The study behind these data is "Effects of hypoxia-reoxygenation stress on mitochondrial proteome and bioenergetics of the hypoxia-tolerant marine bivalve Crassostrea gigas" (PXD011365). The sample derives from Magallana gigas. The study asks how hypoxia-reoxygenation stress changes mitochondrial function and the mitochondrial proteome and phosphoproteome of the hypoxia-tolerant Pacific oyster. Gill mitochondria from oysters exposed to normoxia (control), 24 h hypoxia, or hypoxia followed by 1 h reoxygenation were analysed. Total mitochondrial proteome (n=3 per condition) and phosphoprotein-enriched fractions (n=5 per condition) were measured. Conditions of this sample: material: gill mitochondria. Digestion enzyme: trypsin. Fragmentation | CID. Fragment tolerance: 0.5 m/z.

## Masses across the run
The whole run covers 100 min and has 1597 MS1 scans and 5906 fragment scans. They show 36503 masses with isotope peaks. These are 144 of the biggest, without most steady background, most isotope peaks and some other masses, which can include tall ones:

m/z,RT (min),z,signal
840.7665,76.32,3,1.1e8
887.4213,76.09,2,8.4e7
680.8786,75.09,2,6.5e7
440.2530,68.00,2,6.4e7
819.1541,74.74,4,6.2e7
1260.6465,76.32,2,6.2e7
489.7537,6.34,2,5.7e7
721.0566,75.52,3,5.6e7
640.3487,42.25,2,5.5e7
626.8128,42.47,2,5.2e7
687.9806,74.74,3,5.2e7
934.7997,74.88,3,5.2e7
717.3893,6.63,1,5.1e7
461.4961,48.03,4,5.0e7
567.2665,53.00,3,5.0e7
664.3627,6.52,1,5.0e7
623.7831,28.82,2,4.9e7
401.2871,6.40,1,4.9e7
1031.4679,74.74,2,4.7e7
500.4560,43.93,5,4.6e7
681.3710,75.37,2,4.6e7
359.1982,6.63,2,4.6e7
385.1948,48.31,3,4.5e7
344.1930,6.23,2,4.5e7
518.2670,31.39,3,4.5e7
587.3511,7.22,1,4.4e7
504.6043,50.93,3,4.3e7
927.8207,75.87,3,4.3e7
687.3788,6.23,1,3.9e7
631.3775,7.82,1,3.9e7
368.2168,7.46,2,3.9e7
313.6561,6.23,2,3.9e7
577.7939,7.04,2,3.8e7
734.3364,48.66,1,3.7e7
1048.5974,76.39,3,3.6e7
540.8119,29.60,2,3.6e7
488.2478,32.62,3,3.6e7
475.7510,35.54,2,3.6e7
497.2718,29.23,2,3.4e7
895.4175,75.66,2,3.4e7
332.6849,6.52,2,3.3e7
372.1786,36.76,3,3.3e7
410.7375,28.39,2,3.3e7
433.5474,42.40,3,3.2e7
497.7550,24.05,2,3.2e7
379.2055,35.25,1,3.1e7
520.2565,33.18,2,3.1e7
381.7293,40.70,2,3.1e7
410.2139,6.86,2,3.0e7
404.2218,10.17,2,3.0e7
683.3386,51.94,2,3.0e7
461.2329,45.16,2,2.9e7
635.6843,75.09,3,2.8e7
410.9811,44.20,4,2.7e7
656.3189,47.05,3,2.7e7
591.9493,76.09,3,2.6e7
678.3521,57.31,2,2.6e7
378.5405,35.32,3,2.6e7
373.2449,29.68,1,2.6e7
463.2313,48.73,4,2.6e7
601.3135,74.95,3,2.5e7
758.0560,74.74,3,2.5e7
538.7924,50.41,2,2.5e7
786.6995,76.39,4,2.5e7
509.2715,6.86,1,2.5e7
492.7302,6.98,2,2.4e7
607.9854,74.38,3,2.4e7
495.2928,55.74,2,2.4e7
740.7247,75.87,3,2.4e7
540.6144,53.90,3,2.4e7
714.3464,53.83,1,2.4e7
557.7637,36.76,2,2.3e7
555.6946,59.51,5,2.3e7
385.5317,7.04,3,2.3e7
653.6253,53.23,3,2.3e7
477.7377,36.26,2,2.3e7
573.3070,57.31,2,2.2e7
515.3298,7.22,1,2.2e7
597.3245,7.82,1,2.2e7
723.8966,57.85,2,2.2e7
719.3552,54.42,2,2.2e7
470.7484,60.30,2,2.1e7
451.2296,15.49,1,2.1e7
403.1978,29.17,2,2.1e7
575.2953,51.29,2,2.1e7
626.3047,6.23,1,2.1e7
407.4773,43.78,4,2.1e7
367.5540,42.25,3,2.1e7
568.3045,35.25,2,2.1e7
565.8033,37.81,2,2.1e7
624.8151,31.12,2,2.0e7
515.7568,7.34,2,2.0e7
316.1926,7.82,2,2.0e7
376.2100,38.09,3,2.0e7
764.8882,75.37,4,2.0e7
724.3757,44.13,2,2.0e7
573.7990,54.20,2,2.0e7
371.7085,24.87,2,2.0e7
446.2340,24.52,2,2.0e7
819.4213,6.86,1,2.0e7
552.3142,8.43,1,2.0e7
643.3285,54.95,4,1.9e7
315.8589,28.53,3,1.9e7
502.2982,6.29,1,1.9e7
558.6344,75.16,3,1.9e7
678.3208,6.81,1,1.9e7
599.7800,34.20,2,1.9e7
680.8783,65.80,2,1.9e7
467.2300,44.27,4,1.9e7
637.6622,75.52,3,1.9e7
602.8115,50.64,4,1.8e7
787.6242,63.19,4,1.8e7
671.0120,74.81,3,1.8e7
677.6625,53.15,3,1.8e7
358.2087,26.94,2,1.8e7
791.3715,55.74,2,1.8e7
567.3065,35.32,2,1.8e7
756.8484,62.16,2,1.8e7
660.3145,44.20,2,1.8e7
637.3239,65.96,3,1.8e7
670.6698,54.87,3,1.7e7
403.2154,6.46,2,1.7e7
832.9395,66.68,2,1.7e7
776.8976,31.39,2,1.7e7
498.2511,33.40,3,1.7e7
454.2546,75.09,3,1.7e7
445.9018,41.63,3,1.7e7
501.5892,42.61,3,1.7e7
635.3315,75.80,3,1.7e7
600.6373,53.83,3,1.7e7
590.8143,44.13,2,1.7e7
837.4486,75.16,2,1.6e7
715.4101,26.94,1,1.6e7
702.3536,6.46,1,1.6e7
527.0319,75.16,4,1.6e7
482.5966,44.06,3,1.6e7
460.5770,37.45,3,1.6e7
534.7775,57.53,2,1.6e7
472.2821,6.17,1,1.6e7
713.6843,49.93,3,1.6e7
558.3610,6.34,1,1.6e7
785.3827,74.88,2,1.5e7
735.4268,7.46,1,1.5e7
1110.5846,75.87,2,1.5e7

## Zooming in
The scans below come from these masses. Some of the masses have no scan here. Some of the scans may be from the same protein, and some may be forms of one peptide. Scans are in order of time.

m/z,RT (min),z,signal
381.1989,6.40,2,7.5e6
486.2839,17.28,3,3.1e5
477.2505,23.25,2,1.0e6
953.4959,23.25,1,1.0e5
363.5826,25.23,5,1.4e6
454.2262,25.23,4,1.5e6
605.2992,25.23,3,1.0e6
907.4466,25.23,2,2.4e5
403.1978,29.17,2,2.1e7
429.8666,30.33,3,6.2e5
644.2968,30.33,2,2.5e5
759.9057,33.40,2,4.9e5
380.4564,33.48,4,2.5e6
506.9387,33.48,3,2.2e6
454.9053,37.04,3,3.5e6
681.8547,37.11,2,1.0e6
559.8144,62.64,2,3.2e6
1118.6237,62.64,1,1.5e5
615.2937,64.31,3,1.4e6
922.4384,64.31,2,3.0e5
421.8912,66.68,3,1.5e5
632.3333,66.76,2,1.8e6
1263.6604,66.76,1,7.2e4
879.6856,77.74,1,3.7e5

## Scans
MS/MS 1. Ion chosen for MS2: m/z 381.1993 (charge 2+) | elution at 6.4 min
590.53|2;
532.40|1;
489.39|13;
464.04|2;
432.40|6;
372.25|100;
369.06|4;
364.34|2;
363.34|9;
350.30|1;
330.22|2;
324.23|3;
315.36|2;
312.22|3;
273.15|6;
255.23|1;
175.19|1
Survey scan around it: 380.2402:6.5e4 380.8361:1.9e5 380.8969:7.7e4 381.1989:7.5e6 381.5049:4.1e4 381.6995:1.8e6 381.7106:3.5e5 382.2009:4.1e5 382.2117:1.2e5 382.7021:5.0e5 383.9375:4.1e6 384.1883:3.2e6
Shortlist: {"GGGTGGSIR": 0.99}
Peak annotations: y_1 at 175.19, b_4-H2O at 255.23, b_4 at 273.15, b_5-H2O at 312.22, y_7^2 at 324.23, b_5 at 330.22, precursor-H2O^2 at 372.25, y_4 at 432.40, y_5 at 489.39

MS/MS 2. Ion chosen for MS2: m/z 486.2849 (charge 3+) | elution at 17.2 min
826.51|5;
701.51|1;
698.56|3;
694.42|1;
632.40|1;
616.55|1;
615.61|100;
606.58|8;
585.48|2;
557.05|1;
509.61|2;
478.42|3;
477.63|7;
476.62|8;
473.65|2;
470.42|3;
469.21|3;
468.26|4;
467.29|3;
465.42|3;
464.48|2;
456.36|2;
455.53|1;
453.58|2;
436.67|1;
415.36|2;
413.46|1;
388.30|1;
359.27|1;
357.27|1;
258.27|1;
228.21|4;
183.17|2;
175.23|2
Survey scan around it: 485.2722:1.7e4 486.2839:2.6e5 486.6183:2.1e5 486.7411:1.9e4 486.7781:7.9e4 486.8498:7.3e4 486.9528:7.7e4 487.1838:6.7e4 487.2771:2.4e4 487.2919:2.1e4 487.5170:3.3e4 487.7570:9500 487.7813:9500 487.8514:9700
Shortlist: {"VKPDKTGVVTEGVK": 0.60}
Peak annotations: y_12^2 at 615.61

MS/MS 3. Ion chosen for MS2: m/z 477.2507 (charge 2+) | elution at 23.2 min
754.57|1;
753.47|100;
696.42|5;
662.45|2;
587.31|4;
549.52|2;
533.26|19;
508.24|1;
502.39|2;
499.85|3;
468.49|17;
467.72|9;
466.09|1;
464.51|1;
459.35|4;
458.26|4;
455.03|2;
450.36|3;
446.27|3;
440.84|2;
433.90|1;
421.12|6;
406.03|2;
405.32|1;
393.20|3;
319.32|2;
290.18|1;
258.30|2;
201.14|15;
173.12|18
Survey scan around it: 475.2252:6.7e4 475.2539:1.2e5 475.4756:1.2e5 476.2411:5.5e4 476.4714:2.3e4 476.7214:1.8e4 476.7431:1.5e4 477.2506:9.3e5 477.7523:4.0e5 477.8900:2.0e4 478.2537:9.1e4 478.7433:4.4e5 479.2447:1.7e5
Shortlist: {"SLGYSPTTK": 0.99}
Peak annotations: a_2 at 173.12, b_2 at 201.14, a_4 at 393.20, b_4 at 421.12, y_4 at 446.27, precursor-H2O^2 at 468.49, y_5 at 533.26, b_6-H2O at 587.31, y_6 at 696.42, y_7 at 753.47, y_7 iso1 at 754.57

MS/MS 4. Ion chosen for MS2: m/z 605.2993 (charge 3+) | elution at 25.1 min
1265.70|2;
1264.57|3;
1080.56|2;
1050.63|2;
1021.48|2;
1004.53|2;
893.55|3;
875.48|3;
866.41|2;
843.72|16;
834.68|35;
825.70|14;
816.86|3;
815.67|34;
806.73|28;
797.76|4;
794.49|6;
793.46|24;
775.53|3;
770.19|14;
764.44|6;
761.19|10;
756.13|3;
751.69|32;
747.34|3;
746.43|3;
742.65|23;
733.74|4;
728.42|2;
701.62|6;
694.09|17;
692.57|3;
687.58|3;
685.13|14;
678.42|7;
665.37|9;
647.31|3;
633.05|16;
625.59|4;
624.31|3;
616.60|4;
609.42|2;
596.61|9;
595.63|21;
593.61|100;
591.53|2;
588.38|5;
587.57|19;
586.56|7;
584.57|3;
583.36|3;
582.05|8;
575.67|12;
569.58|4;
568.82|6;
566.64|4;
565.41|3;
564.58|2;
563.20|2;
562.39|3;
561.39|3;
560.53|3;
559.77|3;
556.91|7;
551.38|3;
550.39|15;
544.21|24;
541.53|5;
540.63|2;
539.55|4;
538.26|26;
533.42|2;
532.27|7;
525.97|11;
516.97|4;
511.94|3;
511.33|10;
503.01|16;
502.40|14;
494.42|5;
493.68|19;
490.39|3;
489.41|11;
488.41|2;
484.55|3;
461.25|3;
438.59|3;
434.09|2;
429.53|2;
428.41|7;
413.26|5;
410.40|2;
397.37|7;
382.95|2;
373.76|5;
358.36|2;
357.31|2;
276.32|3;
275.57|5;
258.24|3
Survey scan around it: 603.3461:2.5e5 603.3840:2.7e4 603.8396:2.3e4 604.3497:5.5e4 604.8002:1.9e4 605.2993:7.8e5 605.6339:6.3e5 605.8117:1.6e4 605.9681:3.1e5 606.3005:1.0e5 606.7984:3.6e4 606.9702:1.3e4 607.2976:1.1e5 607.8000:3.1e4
Shortlist: {"ALKDHLDQEVDHHEK": 0.99}
Peak annotations: b_7^2 at 397.37, y_3 at 413.26, b_8^2 at 461.25, y_8-H2O^2 at 502.40, y_8^2 at 511.33, b_9^2 at 525.97, y_4-H2O at 532.27, y_4-H2O iso1 at 533.42, y_13^3 at 544.21, y_4 at 550.39, y_4 iso1 at 551.38, b_5 at 565.41, y_9^2 at 568.82, b_10^2 or y_14-H2O^3 at 575.67, b_11^2 at 633.05, y_5-H2O at 647.31, y_5 at 665.37, b_6 at 678.42, y_11^2 at 694.09, y_12^2 at 751.69, y_6 at 764.44, b_13^2 at 770.19, b_7 at 793.46, b_7 iso1 at 794.49, y_13-H2O^2 or y_13-NH3^2 at 806.73, y_13^2 at 815.67, b_14^2 at 834.68, y_7 at 893.55, y_8 at 1021.48, b_9 at 1050.63, b_11 at 1264.57, b_11 iso1 at 1265.70

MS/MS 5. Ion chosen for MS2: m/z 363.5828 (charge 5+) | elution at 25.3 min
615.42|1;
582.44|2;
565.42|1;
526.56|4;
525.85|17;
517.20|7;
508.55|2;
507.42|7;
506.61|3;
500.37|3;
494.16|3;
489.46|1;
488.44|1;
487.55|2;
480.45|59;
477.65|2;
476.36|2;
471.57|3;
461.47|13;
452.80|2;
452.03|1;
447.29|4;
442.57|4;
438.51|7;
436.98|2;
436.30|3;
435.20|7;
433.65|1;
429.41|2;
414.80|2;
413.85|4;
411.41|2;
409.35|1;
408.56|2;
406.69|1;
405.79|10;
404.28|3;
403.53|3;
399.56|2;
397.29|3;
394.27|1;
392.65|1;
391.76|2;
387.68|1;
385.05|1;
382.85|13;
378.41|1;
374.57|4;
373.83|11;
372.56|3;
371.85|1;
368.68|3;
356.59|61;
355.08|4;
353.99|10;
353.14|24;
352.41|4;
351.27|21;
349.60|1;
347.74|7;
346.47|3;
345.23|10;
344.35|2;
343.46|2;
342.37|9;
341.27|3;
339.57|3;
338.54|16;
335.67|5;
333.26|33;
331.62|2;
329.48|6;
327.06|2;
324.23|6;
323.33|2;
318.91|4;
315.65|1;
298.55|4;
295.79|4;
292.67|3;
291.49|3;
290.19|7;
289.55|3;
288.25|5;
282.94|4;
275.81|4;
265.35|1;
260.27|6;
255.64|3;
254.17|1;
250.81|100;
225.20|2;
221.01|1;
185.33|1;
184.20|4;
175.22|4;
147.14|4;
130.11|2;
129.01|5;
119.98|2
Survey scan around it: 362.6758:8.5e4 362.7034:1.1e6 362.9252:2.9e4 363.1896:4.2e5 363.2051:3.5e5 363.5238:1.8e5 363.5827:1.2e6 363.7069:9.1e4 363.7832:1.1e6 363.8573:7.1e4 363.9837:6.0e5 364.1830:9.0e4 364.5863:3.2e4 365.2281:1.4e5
Shortlist: {"ALKDHLDQEVDHHEK": 0.98}
Peak annotations: y_1 at 147.14, y_5^2 at 333.26, b_9^3 at 351.27, y_6^2 at 382.85, b_8^2 at 461.47, b_9^2 at 525.85

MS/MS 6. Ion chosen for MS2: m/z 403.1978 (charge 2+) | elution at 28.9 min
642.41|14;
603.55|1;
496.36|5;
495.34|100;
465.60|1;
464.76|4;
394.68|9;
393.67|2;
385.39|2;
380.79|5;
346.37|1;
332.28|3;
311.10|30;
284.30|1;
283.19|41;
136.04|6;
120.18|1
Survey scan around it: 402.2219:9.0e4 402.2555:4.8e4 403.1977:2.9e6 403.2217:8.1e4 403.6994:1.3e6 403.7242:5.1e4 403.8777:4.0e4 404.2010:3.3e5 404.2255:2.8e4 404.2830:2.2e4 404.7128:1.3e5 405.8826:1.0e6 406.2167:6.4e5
Shortlist: no reliable match

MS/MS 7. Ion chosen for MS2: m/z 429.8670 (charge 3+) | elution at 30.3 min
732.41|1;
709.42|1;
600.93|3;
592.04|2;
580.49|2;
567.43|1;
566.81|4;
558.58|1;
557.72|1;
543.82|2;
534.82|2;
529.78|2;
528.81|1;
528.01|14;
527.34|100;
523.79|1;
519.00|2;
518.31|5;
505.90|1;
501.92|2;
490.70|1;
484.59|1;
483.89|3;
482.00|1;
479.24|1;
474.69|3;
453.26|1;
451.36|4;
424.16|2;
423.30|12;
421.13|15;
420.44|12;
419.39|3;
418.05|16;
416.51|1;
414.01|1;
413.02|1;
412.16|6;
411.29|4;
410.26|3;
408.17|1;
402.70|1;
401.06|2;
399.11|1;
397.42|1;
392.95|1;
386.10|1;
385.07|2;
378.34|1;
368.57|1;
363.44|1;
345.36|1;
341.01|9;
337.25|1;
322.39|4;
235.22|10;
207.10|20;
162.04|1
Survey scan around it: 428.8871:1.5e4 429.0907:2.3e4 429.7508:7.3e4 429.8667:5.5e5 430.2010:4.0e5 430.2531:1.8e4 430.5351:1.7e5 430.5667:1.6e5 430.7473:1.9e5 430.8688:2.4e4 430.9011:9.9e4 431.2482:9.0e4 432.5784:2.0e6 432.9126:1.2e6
Shortlist: {"SFSKEEEEFR": 0.99}
Peak annotations: a_2 at 207.10, b_2 at 235.22, b_7^2 at 419.39, y_3 at 451.36, y_8^2 at 527.34, y_9-H2O^2 at 592.04, y_9^2 at 600.93

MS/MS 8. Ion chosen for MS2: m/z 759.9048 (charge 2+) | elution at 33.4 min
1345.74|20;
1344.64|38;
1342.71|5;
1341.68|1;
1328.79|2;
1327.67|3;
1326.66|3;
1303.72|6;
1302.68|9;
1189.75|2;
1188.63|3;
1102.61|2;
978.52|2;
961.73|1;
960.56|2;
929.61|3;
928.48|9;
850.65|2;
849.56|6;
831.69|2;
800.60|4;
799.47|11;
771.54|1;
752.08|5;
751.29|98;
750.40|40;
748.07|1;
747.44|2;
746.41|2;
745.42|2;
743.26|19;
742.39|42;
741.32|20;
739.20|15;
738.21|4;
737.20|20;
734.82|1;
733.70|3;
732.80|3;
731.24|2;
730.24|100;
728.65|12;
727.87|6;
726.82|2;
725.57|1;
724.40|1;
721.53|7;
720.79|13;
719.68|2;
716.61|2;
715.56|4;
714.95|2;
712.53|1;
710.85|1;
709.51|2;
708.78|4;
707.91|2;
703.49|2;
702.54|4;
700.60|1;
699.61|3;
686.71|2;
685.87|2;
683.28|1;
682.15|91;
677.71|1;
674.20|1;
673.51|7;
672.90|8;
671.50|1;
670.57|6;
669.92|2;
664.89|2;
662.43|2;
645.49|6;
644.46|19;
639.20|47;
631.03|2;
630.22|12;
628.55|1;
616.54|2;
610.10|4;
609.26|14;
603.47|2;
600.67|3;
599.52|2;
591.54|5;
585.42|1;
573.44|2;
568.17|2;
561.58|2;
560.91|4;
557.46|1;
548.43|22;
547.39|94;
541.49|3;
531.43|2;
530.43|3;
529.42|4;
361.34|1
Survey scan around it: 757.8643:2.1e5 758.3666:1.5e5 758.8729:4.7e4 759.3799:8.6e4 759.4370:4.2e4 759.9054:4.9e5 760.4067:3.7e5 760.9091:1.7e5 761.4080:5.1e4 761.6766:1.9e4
Shortlist: {"IEAAREEEFIRR": 0.99}
Peak annotations: b_5 at 541.49, y_4-H2O at 573.44, y_4 at 591.54, y_9^2 at 603.47, y_10^2 at 639.20, b_6 at 670.57, b_6 iso1 at 671.50, b_11^2 at 672.90, y_5-H2O at 702.54, precursor-H2O^2 at 751.29, b_7 at 799.47, b_7 iso1 at 800.60, y_6 at 849.56, y_6 iso1 at 850.65, b_8 at 928.48, b_8 iso1 at 929.61, y_7-H2O at 960.56, y_7-H2O iso1 at 961.73, b_11-H2O at 1326.66, b_11 at 1344.64, b_11 iso1 at 1345.74

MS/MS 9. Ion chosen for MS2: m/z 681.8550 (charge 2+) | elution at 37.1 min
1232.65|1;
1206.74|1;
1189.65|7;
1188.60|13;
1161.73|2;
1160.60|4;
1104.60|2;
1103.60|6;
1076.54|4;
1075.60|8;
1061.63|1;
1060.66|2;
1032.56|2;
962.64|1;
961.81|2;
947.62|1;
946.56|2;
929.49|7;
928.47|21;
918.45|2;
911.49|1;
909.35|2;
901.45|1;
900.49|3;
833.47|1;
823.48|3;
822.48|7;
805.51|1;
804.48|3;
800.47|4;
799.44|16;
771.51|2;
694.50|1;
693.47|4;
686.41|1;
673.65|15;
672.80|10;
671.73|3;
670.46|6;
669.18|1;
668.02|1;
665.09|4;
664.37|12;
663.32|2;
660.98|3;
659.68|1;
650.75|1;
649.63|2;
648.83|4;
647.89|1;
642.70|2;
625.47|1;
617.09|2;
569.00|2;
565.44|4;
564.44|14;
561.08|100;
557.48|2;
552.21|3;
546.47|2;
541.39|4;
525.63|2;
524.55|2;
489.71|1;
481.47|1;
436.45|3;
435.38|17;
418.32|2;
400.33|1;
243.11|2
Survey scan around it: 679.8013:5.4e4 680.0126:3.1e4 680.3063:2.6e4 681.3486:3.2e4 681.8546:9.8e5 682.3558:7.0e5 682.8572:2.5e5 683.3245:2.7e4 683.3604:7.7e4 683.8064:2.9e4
Relative to scan 8, the neutral mass is about 156.10 Da lighter. Shared peaks include that scan's b_5, b_6, b_7 and b_8. Moved by the same mass, divided by the ion's charge: scan 8's b_11 to 1188.60 (b_10 here), y_4 to 435.38 (y_3 here), y_6 to 693.47 (y_5 here), y_10^2 to 561.08 (y_9^2 here).
Shortlist: {"IEAAREEEFIR": 0.99}
Peak annotations: y_3 at 435.38, y_3 iso1 at 436.45, b_5 at 541.39, y_9^2 at 561.08, y_4 at 564.44, y_4 iso1 at 565.44, b_6 at 670.46, precursor-H2O^2 at 672.80, precursor-NH3^2 at 673.65, y_5 at 693.47, y_5 iso1 at 694.50, b_7 at 799.44, b_7 iso1 at 800.47, y_6-H2O at 804.48, y_6 at 822.48, y_6 iso1 at 823.48, a_8 at 900.49, b_8 at 928.47, b_8 iso1 at 929.49, b_9 at 1075.60, b_9 iso1 at 1076.54, y_9-NH3 at 1103.60, y_9-NH3 iso1 at 1104.60, a_10 at 1160.60, b_10 at 1188.60, b_10 iso1 at 1189.65

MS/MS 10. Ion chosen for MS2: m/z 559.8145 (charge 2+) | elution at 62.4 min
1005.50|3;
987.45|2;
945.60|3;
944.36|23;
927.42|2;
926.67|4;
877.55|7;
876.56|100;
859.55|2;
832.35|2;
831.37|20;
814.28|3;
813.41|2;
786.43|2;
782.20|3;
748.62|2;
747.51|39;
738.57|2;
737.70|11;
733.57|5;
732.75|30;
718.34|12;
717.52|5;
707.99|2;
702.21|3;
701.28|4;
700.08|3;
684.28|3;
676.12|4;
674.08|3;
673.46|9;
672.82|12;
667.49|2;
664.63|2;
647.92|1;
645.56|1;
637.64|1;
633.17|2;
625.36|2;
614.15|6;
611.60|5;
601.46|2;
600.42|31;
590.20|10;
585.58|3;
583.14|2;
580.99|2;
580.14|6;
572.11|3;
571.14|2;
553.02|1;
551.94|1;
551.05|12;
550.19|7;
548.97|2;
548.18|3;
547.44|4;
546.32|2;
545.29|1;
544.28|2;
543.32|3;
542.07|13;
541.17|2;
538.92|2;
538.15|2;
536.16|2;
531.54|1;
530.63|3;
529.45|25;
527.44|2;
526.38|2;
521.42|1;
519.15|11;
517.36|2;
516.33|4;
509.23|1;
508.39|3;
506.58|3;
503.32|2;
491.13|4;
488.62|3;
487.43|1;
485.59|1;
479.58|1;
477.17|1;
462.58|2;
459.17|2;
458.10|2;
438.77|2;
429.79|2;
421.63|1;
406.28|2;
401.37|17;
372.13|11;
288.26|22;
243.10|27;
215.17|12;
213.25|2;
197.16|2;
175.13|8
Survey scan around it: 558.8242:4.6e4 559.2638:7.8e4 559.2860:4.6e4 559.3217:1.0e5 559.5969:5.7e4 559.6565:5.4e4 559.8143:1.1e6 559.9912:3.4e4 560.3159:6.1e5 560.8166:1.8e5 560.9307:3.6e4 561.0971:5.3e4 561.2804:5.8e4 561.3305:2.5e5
Shortlist: {"LEEFAQLLR": 0.99}
Peak annotations: y_1 at 175.13, a_2 at 215.17, b_2 at 243.10, y_2 at 288.26, b_3 at 372.13, y_3 at 401.37, b_4 at 519.15, y_4 at 529.45, y_4 iso1 at 530.63, precursor-H2O^2 at 551.05, b_5 at 590.20, y_5 at 600.42, y_5 iso1 at 601.46, b_6-NH3 at 701.28, b_6 at 718.34, y_6 at 747.51, y_6 iso1 at 748.62, b_7 at 831.37, b_7 iso1 at 832.35, y_7 at 876.56, y_7 iso1 at 877.55, b_8 at 944.36, y_8 at 1005.50

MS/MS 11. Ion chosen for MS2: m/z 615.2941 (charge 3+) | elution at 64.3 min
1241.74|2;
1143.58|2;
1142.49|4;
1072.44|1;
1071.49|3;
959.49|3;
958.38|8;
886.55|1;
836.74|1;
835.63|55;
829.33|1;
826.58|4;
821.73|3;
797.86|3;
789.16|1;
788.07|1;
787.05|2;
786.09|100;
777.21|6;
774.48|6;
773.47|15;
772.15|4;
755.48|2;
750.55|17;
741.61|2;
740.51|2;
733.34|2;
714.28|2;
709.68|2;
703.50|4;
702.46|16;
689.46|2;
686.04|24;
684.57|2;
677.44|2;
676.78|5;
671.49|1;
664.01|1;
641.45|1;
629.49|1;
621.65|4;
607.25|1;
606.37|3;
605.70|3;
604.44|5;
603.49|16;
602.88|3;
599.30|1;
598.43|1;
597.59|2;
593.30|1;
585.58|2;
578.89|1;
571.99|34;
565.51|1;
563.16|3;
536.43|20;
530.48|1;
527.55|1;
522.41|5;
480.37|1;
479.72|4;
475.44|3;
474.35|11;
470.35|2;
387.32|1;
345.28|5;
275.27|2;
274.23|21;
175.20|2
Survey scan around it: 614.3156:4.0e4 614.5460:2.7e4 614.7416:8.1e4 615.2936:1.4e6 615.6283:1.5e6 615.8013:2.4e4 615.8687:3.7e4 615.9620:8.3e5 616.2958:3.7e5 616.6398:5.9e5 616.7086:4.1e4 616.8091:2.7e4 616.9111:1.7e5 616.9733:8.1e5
Shortlist: {"HSMNPFDEIAVEEAVR": 0.99}
Peak annotations: y_2 at 274.23, y_3 at 345.28, y_4 at 474.35, y_4 iso1 at 475.44, b_8^2 at 479.72, b_9^2 at 536.43, b_10^2 at 571.99, y_5 at 603.49, y_5 iso1 at 604.44, b_12^2 at 686.04, y_6 at 702.46, y_6 iso1 at 703.50, b_6 at 714.28, b_13^2 at 750.55, y_7 at 773.47, y_7 iso1 at 774.48, b_14^2 at 786.09, b_15-H2O^2 at 826.58, b_15^2 at 835.63, y_8 at 886.55, b_8 at 958.38, b_8 iso1 at 959.49, b_9 at 1071.49, b_9 iso1 at 1072.44, b_10 at 1142.49, b_10 iso1 at 1143.58, b_11 at 1241.74

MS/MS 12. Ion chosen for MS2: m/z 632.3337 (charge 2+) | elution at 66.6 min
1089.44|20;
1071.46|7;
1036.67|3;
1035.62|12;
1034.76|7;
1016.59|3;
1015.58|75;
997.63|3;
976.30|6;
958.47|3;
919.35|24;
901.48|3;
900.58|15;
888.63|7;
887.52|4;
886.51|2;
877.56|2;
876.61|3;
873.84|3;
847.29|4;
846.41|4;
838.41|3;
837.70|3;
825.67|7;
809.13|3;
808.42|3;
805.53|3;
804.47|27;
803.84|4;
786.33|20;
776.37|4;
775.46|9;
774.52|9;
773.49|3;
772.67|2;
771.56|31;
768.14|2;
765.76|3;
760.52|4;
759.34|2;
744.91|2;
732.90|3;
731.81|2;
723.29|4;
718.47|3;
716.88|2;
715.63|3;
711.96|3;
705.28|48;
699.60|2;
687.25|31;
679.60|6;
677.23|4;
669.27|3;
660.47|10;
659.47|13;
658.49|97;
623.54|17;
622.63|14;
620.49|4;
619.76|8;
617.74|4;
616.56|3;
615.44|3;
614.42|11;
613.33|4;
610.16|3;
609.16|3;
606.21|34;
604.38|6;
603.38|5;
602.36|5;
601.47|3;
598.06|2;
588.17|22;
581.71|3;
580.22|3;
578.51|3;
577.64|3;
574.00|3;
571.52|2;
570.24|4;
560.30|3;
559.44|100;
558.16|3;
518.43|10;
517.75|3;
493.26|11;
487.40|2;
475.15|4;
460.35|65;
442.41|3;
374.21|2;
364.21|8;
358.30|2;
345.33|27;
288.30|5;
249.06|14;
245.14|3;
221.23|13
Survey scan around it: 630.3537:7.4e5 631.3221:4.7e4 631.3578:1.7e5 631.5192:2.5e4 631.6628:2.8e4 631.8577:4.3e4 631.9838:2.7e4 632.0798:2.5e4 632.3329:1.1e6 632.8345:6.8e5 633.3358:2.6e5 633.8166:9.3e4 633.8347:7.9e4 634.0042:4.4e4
Shortlist: {"TFDELVVDGLR": 0.99}
Peak annotations: a_2 at 221.23, b_2 at 249.06, y_2 at 288.30, y_3 at 345.33, b_3 at 364.21, y_4 at 460.35, b_4-H2O at 475.15, b_4 at 493.26, y_5 at 559.44, y_5 iso1 at 560.30, b_5 at 606.21, precursor-H2O^2 at 623.54, y_6 at 658.49, y_6 iso1 at 659.47, b_6 at 705.28, y_7 at 771.56, y_7 iso1 at 772.67, b_7 at 804.47, b_7 iso1 at 805.53, y_8 at 900.58, b_8 at 919.35, b_9-H2O at 958.47, y_9-H2O at 997.63, y_9 at 1015.58, y_9 iso1 at 1016.59

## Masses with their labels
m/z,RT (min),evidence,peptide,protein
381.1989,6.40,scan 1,GGGTGGSIR,ATP synthase F1 subunit epsilon (A0A8W8NUA7)
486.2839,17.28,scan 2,VKPDKTGVVTEGVK (uncertain),"Electron transfer flavoprotein subunit beta (A0A8W8L0T9), if the peptide is right"
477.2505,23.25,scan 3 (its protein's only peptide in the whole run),SLGYSPTTK,Calmodulin-like protein 4 (K1RRQ3) (rests on one peptide)
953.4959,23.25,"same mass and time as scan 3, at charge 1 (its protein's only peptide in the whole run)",SLGYSPTTK,Calmodulin-like protein 4 (K1RRQ3) (rests on one peptide)
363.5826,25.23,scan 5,ALKDHLDQEVDHHEK,ATP synthase F1 subunit epsilon (A0A8W8NUA7)
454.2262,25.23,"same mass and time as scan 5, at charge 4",ALKDHLDQEVDHHEK,ATP synthase F1 subunit epsilon (A0A8W8NUA7)
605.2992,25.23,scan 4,ALKDHLDQEVDHHEK,ATP synthase F1 subunit epsilon (A0A8W8NUA7)
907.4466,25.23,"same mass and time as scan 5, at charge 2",ALKDHLDQEVDHHEK,ATP synthase F1 subunit epsilon (A0A8W8NUA7)
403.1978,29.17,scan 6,no label,-
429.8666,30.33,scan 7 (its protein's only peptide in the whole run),SFSKEEEEFR,Small ribosomal subunit protein uS10 domain-containing protein (A0A8W8HXX7) (rests on one peptide)
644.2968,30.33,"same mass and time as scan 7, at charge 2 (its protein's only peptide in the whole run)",SFSKEEEEFR,Small ribosomal subunit protein uS10 domain-containing protein (A0A8W8HXX7) (rests on one peptide)
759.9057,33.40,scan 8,IEAAREEEFIRR,ATP synthase F1 subunit epsilon (A0A8W8NUA7)
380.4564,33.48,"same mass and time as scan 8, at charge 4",IEAAREEEFIRR,ATP synthase F1 subunit epsilon (A0A8W8NUA7)
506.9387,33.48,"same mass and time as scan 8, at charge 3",IEAAREEEFIRR,ATP synthase F1 subunit epsilon (A0A8W8NUA7)
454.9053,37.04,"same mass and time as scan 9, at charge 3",IEAAREEEFIR,ATP synthase F1 subunit epsilon (A0A8W8NUA7)
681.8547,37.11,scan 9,IEAAREEEFIR,ATP synthase F1 subunit epsilon (A0A8W8NUA7)
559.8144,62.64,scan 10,LEEFAQLLR,UspA domain-containing protein (K1RXH3)
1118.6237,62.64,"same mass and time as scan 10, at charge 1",LEEFAQLLR,UspA domain-containing protein (K1RXH3)
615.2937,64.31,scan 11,HSMNPFDEIAVEEAVR,Electron transfer flavoprotein subunit beta (A0A8W8L0T9)
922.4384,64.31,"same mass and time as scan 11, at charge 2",HSMNPFDEIAVEEAVR,Electron transfer flavoprotein subunit beta (A0A8W8L0T9)
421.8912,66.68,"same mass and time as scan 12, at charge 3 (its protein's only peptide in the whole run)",TFDELVVDGLR,Uncharacterized protein (K1R5X9) (rests on one peptide)
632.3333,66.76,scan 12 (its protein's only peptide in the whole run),TFDELVVDGLR,Uncharacterized protein (K1R5X9) (rests on one peptide)
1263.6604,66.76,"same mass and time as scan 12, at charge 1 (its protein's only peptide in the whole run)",TFDELVVDGLR,Uncharacterized protein (K1R5X9) (rests on one peptide)
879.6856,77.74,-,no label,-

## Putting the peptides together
- Scans 1, 4, 5, 8 and 9: 4 peptides of ATP synthase F1 subunit epsilon (A0A8W8NUA7, Magallana gigas). These scans cover residues 34-42, 51-62 and 70-84 of its 110 residues.